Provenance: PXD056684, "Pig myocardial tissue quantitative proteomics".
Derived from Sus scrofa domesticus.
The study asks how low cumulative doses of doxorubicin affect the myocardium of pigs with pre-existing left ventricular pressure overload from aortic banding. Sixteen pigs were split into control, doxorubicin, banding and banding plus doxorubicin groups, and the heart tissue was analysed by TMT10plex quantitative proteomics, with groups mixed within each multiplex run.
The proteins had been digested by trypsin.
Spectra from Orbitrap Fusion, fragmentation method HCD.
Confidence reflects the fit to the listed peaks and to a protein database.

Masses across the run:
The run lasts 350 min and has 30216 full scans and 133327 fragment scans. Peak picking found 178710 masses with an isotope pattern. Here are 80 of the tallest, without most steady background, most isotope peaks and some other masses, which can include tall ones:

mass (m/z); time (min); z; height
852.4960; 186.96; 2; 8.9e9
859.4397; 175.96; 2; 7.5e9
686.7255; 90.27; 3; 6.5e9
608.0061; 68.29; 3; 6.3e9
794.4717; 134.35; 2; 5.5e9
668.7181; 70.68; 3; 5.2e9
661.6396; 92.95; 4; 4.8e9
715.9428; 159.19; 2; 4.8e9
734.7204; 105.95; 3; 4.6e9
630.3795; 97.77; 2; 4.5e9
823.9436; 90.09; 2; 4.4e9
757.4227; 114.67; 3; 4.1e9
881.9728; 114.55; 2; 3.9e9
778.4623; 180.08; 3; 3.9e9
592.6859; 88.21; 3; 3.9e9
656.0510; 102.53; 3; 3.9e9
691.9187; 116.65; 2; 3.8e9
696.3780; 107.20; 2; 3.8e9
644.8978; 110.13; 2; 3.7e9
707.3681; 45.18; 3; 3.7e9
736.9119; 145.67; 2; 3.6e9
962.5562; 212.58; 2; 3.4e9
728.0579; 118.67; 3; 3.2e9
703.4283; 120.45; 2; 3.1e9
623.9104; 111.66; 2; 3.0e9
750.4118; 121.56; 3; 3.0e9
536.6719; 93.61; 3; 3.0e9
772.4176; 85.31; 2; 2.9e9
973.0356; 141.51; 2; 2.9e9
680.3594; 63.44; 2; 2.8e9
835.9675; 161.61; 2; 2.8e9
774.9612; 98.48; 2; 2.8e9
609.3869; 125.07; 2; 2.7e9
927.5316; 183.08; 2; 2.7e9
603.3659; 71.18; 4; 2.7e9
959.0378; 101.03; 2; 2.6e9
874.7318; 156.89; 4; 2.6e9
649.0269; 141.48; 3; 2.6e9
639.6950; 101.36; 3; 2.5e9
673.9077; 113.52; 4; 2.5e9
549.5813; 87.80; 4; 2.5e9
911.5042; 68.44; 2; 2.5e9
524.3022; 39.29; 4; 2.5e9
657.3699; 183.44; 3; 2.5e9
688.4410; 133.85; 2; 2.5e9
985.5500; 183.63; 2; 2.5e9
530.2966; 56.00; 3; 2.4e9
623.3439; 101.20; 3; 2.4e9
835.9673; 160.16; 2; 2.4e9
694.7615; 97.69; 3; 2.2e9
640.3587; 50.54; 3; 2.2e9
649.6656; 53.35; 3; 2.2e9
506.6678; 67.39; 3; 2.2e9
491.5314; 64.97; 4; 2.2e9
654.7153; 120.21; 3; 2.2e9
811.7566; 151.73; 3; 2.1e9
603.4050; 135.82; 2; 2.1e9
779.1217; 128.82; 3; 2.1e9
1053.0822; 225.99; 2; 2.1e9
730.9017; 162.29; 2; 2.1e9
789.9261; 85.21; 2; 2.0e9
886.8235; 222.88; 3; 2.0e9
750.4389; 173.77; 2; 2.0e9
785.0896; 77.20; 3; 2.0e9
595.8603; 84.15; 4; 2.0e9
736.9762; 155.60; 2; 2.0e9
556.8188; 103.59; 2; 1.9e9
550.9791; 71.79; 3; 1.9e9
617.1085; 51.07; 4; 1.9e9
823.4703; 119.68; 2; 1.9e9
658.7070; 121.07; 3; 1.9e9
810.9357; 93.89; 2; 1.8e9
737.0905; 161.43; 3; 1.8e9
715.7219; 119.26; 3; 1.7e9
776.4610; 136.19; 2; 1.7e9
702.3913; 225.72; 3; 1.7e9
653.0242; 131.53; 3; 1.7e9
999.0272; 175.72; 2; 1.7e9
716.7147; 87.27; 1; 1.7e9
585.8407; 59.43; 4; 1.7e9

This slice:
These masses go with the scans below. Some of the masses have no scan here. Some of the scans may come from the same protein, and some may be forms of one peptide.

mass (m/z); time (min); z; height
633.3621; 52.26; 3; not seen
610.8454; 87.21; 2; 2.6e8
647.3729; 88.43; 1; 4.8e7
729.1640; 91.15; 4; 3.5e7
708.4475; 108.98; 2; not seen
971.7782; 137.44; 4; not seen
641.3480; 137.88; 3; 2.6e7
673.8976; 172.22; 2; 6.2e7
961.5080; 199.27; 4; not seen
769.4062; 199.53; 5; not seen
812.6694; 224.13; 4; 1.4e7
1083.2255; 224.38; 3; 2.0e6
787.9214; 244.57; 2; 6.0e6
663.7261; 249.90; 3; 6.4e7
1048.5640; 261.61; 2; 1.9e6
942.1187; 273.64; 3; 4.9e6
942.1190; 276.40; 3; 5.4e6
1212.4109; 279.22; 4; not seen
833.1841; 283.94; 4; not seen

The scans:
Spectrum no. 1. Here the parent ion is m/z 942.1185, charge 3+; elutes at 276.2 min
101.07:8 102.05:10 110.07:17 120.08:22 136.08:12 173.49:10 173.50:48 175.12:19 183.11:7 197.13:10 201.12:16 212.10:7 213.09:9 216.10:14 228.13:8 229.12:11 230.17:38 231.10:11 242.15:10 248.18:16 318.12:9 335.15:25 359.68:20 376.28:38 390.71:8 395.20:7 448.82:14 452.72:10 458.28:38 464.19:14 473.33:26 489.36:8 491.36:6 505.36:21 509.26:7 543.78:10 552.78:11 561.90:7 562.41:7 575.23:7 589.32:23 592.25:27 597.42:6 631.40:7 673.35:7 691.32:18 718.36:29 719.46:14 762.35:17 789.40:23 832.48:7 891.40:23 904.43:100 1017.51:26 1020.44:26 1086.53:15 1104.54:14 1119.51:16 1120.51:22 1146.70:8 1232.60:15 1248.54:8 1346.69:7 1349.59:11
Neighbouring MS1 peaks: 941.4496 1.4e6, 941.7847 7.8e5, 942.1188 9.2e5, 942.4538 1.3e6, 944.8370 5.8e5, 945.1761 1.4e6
Peak labels:
904.43	b_8
230.17	whole tag
789.40	b_7
120.08	Imm-F
175.12	y_1
110.07	Imm-H
1086.53	b_10-H2O
1104.54	b_10
216.10	internal SGA
136.08	Imm-Y
242.15	internal AIG
102.05	Imm-E
101.07	Imm-Q
Best match: [+229.1629]-TGSGAADDSLLEQAHNAIGDYFADR with an M+1 precursor (tentative)
Protein: WD repeat-containing protein 35 (A0A8D0XXX8), if the peptide is right

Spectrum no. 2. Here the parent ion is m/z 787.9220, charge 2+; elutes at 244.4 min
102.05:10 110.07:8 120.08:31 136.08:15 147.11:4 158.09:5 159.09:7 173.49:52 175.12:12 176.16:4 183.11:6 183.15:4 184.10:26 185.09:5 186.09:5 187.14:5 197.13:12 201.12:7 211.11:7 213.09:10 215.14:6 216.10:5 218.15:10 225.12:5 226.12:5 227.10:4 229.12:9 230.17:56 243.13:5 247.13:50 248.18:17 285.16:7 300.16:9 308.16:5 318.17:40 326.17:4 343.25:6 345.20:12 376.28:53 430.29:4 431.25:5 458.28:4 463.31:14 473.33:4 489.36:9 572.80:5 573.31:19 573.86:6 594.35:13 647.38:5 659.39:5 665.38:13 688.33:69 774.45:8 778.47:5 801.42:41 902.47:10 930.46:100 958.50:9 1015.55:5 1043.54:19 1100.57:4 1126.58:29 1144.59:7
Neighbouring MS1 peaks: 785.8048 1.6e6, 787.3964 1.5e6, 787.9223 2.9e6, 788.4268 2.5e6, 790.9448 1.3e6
Peak labels: none made
Best match: unknown

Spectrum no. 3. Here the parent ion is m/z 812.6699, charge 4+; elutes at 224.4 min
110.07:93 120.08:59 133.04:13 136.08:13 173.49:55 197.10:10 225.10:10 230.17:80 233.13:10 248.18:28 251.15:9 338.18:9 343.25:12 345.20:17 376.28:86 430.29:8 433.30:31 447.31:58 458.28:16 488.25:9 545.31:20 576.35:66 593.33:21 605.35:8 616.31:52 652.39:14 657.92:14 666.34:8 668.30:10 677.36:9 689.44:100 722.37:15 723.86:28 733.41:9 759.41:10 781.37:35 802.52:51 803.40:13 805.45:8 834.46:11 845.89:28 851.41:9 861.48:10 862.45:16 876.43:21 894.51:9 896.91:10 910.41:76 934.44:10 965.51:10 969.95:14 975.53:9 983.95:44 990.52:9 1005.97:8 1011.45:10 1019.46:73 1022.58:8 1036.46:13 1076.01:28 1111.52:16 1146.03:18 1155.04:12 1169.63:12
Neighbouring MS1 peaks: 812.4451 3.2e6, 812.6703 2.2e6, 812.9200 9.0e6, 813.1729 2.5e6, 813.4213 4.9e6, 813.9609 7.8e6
Peak labels:
689.44	y_4
110.07	Imm-H
376.28	y_1
230.17	whole tag
910.41	b_14^2
1019.46	b_16^2
576.35	y_3
120.08	Imm-F
447.31	y_2
802.52	y_5
983.95	b_15^2
781.37	b_12^2
723.86	b_11^2
845.89	b_13^2
1076.01	b_17^2
545.31	b_3
1146.03	b_19-H2O^2
1111.52	b_18^2
1155.04	b_19^2
343.25	b_1
759.41	b_5
225.10	internal SH
197.10	internal SH-CO
677.36	y_16^3
251.15	internal HL
338.18	internal SHL
430.29	b_2
666.34	b_10^2
Best match: [+229.1629]-LSDVDRDGMLDDEEFALASHLIEAK[+229.1629] (confident)
Protein: EH domain containing 2 (EHD2, A0A8D0QZ29)

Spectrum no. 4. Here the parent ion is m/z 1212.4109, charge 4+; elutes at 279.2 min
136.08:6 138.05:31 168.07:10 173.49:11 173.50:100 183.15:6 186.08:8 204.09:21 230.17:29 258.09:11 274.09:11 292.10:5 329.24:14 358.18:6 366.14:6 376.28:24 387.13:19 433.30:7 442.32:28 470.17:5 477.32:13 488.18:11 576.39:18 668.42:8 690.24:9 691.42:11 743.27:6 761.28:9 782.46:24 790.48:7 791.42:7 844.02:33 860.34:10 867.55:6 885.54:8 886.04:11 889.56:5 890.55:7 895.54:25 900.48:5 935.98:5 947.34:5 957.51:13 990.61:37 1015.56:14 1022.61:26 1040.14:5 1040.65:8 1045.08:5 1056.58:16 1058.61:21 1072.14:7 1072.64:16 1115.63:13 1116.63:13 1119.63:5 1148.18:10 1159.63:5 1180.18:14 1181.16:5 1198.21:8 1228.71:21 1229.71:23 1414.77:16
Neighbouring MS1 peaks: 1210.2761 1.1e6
Peak labels: none made
Best match: no confident match
Seems to contain ions of: [+229.1629]-VLPENIYGIGEPC[+57.0215]ETSDAVLVSEVPLM[+15.9949]PTK[+229.1629]LEVVDVTK[+229.1629]/4 at m/z 1211.91, with y_1 376.28, b_2 442.32, y_2 477.32, y_3 576.39, b_4 668.42, y_4 691.42, b_5 782.46, y_5 790.48, y_6 889.56, b_6 895.54, b_7 1058.61, b_8 1115.63, b_9 1228.71, b_11 1414.77

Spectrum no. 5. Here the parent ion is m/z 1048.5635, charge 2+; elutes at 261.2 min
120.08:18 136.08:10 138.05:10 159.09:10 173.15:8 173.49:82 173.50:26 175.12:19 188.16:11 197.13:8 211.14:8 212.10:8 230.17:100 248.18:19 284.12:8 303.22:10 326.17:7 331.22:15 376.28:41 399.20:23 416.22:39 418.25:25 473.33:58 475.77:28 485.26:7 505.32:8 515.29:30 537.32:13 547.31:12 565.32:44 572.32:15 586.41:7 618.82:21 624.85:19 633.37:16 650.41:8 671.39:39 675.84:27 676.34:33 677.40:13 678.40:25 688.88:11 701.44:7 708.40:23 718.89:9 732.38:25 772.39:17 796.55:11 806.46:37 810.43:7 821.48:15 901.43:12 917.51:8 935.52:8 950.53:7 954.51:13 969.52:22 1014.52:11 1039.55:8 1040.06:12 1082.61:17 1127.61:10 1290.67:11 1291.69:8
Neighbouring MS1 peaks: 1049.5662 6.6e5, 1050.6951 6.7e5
Peak labels:
230.17	whole tag
565.32	b_3
416.22	y_4
806.46	b_5
515.29	y_5
678.40	b_4
418.25	b_2
399.20	y_4-NH3
969.52	b_6
175.12	y_1
120.08	Imm-F
1082.61	b_7
772.39	y_7
331.22	b_1
537.32	a_3
1040.06	parent-H2O^2 isotope
547.31	b_3-H2O
901.43	y_8
1290.67	y_11
1014.52	y_9
303.22	a_1
136.08	Imm-Y
1127.61	y_10
650.41	a_4
1039.55	parent-H2O^2
326.17	internal EVP
Best match: [+229.1629]-TSFIQYLLEQEVPGSR (confident)
Protein: EH domain containing 2 (EHD2, A0A8D0QZ29)

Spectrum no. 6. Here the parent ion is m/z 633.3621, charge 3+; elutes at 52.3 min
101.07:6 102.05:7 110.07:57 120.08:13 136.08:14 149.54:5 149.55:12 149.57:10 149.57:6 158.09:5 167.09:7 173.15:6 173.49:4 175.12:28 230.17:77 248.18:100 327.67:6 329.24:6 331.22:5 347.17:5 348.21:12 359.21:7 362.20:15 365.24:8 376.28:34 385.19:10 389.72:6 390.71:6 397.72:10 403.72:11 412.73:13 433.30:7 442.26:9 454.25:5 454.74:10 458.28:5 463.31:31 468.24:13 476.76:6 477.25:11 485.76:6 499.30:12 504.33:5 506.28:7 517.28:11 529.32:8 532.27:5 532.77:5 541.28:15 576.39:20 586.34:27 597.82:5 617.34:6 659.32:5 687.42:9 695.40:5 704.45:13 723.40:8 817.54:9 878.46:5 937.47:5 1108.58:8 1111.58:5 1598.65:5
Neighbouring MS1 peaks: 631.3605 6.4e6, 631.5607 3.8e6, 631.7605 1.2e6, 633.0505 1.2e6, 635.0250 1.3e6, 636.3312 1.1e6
Peak labels:
230.17	whole tag
110.07	Imm-H
376.28	y_1
463.31	y_2
586.34	b_4
576.39	y_3
541.28	b_8^2
362.20	b_5^2
468.24	b_7-H2O^2
412.73	b_6^2
704.45	y_4
403.72	b_6-H2O^2
477.25	b_7^2
687.42	y_4-NH3
817.54	y_5
723.40	b_5
529.32	b_3
102.05	Imm-E
359.21	b_1
101.07	Imm-Q
532.77	b_8-H2O^2 isotope
532.27	b_8-H2O^2
458.28	b_2
695.40	a_5
597.82	b_9^2
331.22	a_1
Best match: [+229.1629]-EVAGHTEQLQISK[+229.1629] (confident)
Protein: Keratin, type I cytoskeletal 19 (A0A480NN13) (or a close relative)

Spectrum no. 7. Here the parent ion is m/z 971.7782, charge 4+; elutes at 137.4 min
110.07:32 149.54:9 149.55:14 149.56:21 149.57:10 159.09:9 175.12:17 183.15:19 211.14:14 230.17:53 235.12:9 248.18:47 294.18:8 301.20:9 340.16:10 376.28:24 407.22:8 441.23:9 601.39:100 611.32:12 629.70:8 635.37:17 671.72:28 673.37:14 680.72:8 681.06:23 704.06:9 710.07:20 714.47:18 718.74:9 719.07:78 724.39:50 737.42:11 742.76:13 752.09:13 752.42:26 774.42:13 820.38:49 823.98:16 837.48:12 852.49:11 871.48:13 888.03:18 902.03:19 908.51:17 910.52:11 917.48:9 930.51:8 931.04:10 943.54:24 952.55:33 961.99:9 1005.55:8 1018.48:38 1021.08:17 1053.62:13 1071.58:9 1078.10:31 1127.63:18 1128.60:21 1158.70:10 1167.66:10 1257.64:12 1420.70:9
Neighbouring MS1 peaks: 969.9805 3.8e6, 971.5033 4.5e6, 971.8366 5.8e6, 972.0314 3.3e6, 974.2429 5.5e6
Peak labels:
230.17	whole tag
175.12	y_1
673.37	b_5
774.42	b_6
611.32	y_6
910.52	y_9
Best match: [+229.1629]-TADGVTLTGINQTGDQALQNK[+229.1629]PSSDLSVPGNPAR with an M+3 precursor (doubtful); else [+229.1629]-TADGVTLTGINQTGDQALQN[+0.9840]K[+229.1629]PSSDLSVPGNPAR with an M+2 precursor (doubtful)
Either deamidation, or the instrument picked a heavier isotope.
Protein: Protein kinase C and casein kinase substrate in neurons 2 (PACSIN2, A0A8D1LYW3), if the peptide is right

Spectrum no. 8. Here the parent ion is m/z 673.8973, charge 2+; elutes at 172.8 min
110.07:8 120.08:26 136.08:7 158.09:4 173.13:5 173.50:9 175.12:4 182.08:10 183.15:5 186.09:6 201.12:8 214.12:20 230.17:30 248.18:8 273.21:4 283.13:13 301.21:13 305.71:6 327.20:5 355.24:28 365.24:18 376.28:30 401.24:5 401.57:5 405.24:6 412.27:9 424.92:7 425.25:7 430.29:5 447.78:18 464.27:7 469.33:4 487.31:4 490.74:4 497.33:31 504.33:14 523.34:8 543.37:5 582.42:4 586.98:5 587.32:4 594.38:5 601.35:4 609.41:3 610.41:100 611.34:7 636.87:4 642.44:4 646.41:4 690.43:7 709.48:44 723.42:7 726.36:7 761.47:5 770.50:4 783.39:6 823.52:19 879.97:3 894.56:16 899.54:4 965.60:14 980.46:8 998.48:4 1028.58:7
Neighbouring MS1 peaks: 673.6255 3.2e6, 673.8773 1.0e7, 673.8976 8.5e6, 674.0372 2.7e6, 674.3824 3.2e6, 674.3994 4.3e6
Peak labels: none made
Best match: none found

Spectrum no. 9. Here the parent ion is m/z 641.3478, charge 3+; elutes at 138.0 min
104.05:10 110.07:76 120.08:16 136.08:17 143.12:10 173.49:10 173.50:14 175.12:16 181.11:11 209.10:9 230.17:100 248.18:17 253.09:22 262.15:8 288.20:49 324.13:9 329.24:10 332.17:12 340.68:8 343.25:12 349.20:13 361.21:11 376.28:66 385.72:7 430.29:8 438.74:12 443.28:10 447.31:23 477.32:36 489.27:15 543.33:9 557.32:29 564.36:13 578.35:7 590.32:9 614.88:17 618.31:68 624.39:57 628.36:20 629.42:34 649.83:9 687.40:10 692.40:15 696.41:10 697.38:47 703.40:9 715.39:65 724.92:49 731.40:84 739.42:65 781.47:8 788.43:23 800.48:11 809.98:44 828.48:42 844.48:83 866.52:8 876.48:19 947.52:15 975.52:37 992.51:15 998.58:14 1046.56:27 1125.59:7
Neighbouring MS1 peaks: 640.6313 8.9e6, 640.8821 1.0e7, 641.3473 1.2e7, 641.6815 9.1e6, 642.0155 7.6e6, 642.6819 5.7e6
Peak labels:
230.17	whole tag
731.40	b_4
844.48	b_5
110.07	Imm-H
618.31	b_3
376.28	y_1
739.42	y_4
624.39	y_3
975.52	b_6
477.32	y_2
1046.56	b_7
253.09	internal HD
876.48	y_5
120.08	Imm-F
947.52	y_6
489.27	b_2
438.74	y_5^2
361.21	b_1
181.11	internal AH-CO
104.05	Imm-M
590.32	a_3
703.40	a_4
649.83	b_9^2
324.13	internal AHD
209.10	internal AH
Best match: [+229.1629]-MQELLMAHDFTK[+229.1629] (confident)
Protein: EH domain containing 2 (EHD2, A0A8D0QZ29)
Apparently also in the isolation window: [+229.1629]-VNNASLIGLGYTQTLRPGVK[+229.1629]/4 at m/z 640.63, with b_2 443.28, b_3 557.32, b_4 628.36, y_4 629.42, b_5 715.39, b_6 828.48, b_8 998.58

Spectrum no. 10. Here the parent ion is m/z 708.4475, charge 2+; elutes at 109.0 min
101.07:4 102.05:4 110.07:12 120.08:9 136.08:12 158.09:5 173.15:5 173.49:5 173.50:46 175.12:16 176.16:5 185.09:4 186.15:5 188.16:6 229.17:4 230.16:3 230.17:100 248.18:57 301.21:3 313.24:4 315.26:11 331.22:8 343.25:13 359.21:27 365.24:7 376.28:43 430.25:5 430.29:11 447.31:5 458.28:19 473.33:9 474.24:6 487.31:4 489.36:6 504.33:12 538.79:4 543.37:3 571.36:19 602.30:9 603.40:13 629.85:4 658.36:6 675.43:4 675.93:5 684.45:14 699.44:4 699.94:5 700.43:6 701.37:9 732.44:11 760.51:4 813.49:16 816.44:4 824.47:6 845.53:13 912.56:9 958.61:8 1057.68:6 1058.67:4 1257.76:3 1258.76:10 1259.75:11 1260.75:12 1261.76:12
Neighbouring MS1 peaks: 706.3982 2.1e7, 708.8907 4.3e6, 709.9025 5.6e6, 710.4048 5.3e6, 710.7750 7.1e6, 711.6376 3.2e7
Peak labels:
230.17	whole tag
376.28	y_1
359.21	b_1
571.36	b_3
458.28	b_2
813.49	b_5
684.45	b_4
845.53	y_5
603.40	y_3
504.33	y_2
732.44	y_4
430.29	a_2
912.56	b_6
958.61	y_6
331.22	a_1
1057.68	y_7
700.43	parent-NH3^2 isotope
699.94	parent-NH3^2
699.44	parent-H2O^2
487.31	y_2-NH3
102.05	Imm-E
101.07	Imm-Q
543.37	a_3
Best match: [+229.1629]-EVLLEVQK[+229.1629] (confident)
Protein: Protein kinase C and casein kinase substrate in neurons 2 (PACSIN2, A0A8D1LYW3)

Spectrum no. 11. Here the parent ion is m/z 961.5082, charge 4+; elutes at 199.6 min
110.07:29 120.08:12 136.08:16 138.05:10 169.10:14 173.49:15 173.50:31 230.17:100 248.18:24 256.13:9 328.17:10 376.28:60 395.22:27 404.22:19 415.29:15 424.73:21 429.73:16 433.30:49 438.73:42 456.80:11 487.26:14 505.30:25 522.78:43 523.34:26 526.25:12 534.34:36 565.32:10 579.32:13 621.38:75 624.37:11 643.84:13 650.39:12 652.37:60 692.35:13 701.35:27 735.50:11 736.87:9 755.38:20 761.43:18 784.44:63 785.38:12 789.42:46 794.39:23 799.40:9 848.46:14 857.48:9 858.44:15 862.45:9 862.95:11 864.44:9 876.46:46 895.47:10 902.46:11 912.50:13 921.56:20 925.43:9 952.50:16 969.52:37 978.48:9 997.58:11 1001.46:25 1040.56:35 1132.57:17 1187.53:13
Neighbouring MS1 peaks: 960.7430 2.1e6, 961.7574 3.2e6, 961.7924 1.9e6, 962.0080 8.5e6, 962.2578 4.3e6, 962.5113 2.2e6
Peak labels:
230.17	whole tag
621.38	y_4
784.44	y_5
652.37	b_4
376.28	y_1
433.30	y_2
876.46	b_6
789.42	b_5
522.78	b_8^2
438.73	b_6^2
969.52	y_7
534.34	y_3
1040.56	y_8
110.07	Imm-H
395.22	b_5^2
701.35	b_11^2
505.30	b_3
794.39	b_13^2
755.38	b_17^3
761.43	a_5
1132.57	b_17^2
429.73	b_6-H2O^2
136.08	Imm-Y
858.44	b_6-H2O
415.29	y_2-H2O
169.10	internal PA
487.26	b_7^2
848.46	a_6
692.35	b_11-H2O^2
912.50	y_6
579.32	b_9^2
643.84	b_10^2
526.25	internal PALED
785.38	b_13-H2O^2
120.08	Imm-F
624.37	a_4
997.58	y_15^2
328.17	internal PMV
895.47	y_6-NH3
736.87	b_12^2
256.13	internal SPA
925.43	b_15^2
864.44	b_20^3
Best match: [+229.1629]-FGAFHSPALEDADFDGK[+229.1629]PMVLVAGQYSTGK[+229.1629] (confident)
Protein: EH domain containing 2 (EHD2, A0A8D0QZ29)

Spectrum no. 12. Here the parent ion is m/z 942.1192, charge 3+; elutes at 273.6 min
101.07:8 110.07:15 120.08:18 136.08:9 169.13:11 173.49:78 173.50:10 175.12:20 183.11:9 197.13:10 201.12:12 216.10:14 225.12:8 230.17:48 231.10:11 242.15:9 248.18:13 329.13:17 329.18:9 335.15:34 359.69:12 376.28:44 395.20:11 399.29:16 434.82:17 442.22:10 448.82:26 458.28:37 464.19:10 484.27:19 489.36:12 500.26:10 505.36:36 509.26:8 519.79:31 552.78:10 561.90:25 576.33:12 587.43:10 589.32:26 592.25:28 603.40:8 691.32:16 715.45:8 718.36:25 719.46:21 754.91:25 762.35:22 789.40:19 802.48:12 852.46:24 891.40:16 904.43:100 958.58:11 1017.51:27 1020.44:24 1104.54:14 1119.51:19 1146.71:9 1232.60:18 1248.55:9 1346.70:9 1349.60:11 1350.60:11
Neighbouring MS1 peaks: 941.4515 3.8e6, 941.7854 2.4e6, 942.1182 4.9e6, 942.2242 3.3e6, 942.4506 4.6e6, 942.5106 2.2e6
Peak labels:
904.43	b_8
230.17	whole tag
175.12	y_1
789.40	b_7
120.08	Imm-F
110.07	Imm-H
1104.54	b_10
1350.60	y_12 isotope
1349.60	y_12
136.08	Imm-Y
101.07	Imm-Q
Best match: [+229.1629]-TGSGAADDSLLEQAHNAIGDYFADR with an M+1 precursor (tentative); else [+229.1629]-TGSGAADDLSLEQAHNAIGDYFADR with an M+1 precursor (doubtful)
The peaks leave doubt about the order of one residue pair.
Protein: WD repeat-containing protein 35 (A0A8D0XXX8), if the peptide is right

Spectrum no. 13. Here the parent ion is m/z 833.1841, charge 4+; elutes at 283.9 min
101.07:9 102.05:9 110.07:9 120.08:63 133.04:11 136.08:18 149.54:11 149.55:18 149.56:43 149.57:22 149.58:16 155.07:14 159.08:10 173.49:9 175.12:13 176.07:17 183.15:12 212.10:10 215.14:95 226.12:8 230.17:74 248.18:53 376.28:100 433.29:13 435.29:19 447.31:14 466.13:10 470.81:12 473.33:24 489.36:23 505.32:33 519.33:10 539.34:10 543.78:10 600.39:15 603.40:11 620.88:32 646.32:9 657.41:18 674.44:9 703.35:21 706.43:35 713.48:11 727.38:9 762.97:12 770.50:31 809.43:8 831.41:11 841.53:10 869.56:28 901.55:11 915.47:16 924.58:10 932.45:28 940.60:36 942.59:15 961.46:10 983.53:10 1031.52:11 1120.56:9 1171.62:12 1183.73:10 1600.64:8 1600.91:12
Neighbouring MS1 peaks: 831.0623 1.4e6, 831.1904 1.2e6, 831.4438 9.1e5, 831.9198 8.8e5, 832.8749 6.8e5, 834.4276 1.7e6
Peak labels:
230.17	whole tag
120.08	Imm-F
915.47	y_16^2
175.12	y_1
133.04	Imm-C(cam)
101.07	Imm-Q
102.05	Imm-E
646.32	y_6-NH3
Best match: [+229.1629]-AQPARPPGDPQGVAFVGRVC[+57.0215]ETFSARSSR (doubtful)

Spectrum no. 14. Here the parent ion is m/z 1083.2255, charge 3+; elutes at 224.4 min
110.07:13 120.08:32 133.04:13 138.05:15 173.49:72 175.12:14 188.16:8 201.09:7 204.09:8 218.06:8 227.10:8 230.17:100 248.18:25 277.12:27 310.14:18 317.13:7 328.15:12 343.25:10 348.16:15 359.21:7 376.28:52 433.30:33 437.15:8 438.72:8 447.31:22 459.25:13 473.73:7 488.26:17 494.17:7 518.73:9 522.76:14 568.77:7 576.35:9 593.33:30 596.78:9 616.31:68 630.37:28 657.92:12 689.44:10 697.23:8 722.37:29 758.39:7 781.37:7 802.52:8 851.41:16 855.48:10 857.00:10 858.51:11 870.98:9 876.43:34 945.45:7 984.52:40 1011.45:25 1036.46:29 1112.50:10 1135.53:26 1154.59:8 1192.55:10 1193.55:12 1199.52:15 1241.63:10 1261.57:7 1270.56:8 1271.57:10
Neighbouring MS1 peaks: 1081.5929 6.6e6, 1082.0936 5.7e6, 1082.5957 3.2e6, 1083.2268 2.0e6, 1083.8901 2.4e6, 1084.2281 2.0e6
Same neutral mass as scan 3, at another charge and at about the same time. Recurring here: that scan's b_1, b_12^2, y_1, y_2, y_3, y_4 and y_5.
Peak labels:
230.17	whole tag
376.28	y_1
120.08	Imm-F
447.31	y_2
110.07	Imm-H
689.44	y_4
343.25	b_1
576.35	y_3
802.52	y_5
781.37	b_12^2
Best match: [+229.1629]-LSDVDRDGMLDDEEFALASHLIEAK[+229.1629] (fairly confident)
Protein: EH domain containing 2 (EHD2, A0A8D0QZ29)

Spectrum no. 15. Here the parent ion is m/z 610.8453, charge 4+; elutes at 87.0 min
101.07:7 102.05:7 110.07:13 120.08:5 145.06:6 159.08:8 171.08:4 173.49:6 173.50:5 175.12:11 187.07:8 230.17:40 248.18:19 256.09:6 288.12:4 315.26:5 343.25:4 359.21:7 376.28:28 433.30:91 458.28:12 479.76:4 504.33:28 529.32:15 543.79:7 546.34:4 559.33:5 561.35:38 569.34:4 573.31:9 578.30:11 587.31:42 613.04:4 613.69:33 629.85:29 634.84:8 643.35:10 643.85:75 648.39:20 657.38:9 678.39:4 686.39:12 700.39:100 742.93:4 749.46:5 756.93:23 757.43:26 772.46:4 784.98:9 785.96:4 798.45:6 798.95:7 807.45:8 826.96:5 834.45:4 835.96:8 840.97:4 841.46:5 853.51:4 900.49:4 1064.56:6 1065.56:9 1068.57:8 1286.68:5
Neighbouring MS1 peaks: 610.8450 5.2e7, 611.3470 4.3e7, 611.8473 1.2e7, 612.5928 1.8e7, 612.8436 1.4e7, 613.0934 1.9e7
Peak labels:
700.39	b_10^2
230.17	whole tag
504.33	y_2
376.28	y_1
757.43	b_11^2 isotope
756.93	b_11^2
110.07	Imm-H
807.45	b_12^2
798.95	b_12-NH3^2
102.05	Imm-E
101.07	Imm-Q
798.45	b_12-H2O^2
559.33	b_3
315.26	a_1
900.49	b_14^2
343.25	b_1
288.12	internal TDA
Best match: [+229.1629]-ISEVEDRLVEITDAHQK[+229.1629] (fairly confident)
Protein: L1 transposable element RRM domain-containing protein (A0A8D1DLY4)

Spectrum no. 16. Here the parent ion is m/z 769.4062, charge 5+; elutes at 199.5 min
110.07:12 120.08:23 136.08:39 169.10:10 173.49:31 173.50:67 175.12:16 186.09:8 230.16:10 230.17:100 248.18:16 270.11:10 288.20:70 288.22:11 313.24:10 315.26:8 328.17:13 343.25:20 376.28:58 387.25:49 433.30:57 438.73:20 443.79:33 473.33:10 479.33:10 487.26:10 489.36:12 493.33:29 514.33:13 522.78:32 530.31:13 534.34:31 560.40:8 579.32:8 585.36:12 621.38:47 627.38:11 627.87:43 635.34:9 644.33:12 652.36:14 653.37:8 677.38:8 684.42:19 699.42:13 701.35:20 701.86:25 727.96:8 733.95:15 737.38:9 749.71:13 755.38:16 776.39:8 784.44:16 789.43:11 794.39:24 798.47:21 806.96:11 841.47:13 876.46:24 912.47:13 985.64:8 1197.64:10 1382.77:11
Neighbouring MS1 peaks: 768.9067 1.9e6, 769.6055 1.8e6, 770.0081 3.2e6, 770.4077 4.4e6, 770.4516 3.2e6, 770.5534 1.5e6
The same neutral mass as scan 11, at another charge and at about the same time. Shared peaks include that scan's b_11^2, b_13^2, b_17^3, y_1, y_2, y_3, y_4 and y_5.
Peak labels:
230.17	whole tag
376.28	y_1
433.30	y_2
621.38	y_4
136.08	Imm-Y
522.78	b_8^2
534.34	y_3
701.86	b_11^2 isotope
876.46	b_6
794.39	b_13^2
120.08	Imm-F
701.35	b_11^2
438.73	b_6^2
755.38	b_17^3
784.44	y_5
652.36	b_4
328.17	internal PMV
530.31	internal DGK[+229.1629]
110.07	Imm-H
789.43	b_5
487.26	b_7^2
677.38	internal FDGK[+229.1629]
579.32	b_9^2
Best match: [+229.1629]-FGAFHSPALEDADFDGK[+229.1629]PMVLVAGQYSTGK[+229.1629] (fairly confident)
Protein: EH domain containing 2 (EHD2, A0A8D0QZ29)

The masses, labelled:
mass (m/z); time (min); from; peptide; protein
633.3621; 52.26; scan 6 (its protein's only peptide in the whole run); [+229.1629]-EVAGHTEQLQISK[+229.1629]; Keratin, type I cytoskeletal 19 (A0A480NN13) (or a close relative) (rests on one peptide)
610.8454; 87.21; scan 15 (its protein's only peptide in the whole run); [+229.1629]-ISEVEDRLVEITDAHQK[+229.1629]; L1 transposable element RRM domain-containing protein (A0A8D1DLY4) (rests on one peptide)
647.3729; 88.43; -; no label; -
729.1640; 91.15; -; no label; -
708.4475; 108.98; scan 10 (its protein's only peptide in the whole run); [+229.1629]-EVLLEVQK[+229.1629]; PACSIN2 (rests on one peptide)
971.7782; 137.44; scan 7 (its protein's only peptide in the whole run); [+229.1629]-TADGVTLTGINQTGDQALQNK[+229.1629]PSSDLSVPGNPAR with an M+3 precursor (only a guess); PACSIN2, if the peptide is right (rests on one peptide)
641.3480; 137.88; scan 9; [+229.1629]-MQELLMAHDFTK[+229.1629]; EHD2
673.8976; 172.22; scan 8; no label; -
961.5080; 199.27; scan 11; [+229.1629]-FGAFHSPALEDADFDGK[+229.1629]PMVLVAGQYSTGK[+229.1629]; EHD2
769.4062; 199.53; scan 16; [+229.1629]-FGAFHSPALEDADFDGK[+229.1629]PMVLVAGQYSTGK[+229.1629]; EHD2
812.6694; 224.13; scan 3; [+229.1629]-LSDVDRDGMLDDEEFALASHLIEAK[+229.1629]; EHD2
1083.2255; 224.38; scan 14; [+229.1629]-LSDVDRDGMLDDEEFALASHLIEAK[+229.1629]; EHD2
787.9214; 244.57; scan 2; no label; -
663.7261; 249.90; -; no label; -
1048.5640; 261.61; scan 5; [+229.1629]-TSFIQYLLEQEVPGSR; EHD2
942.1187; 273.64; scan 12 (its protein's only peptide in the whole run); [+229.1629]-TGSGAADDSLLEQAHNAIGDYFADR with an M+1 precursor (only a guess); WD repeat-containing protein 35 (A0A8D0XXX8), if the peptide is right (rests on one peptide)
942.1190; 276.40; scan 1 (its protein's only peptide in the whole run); [+229.1629]-TGSGAADDSLLEQAHNAIGDYFADR with an M+1 precursor (uncertain); WD repeat-containing protein 35 (A0A8D0XXX8), if the peptide is right (rests on one peptide)
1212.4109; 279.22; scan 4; no label; -
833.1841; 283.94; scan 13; [+229.1629]-AQPARPPGDPQGVAFVGRVC[+57.0215]ETFSARSSR (only a guess); -

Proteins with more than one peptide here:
- Scans 3, 5, 9, 11, 14 and 16: 4 peptides of EH domain containing 2 (EHD2, A0A8D0QZ29). These scans cover residues 42-87, 359-370 and 492-516 of its 543 residues.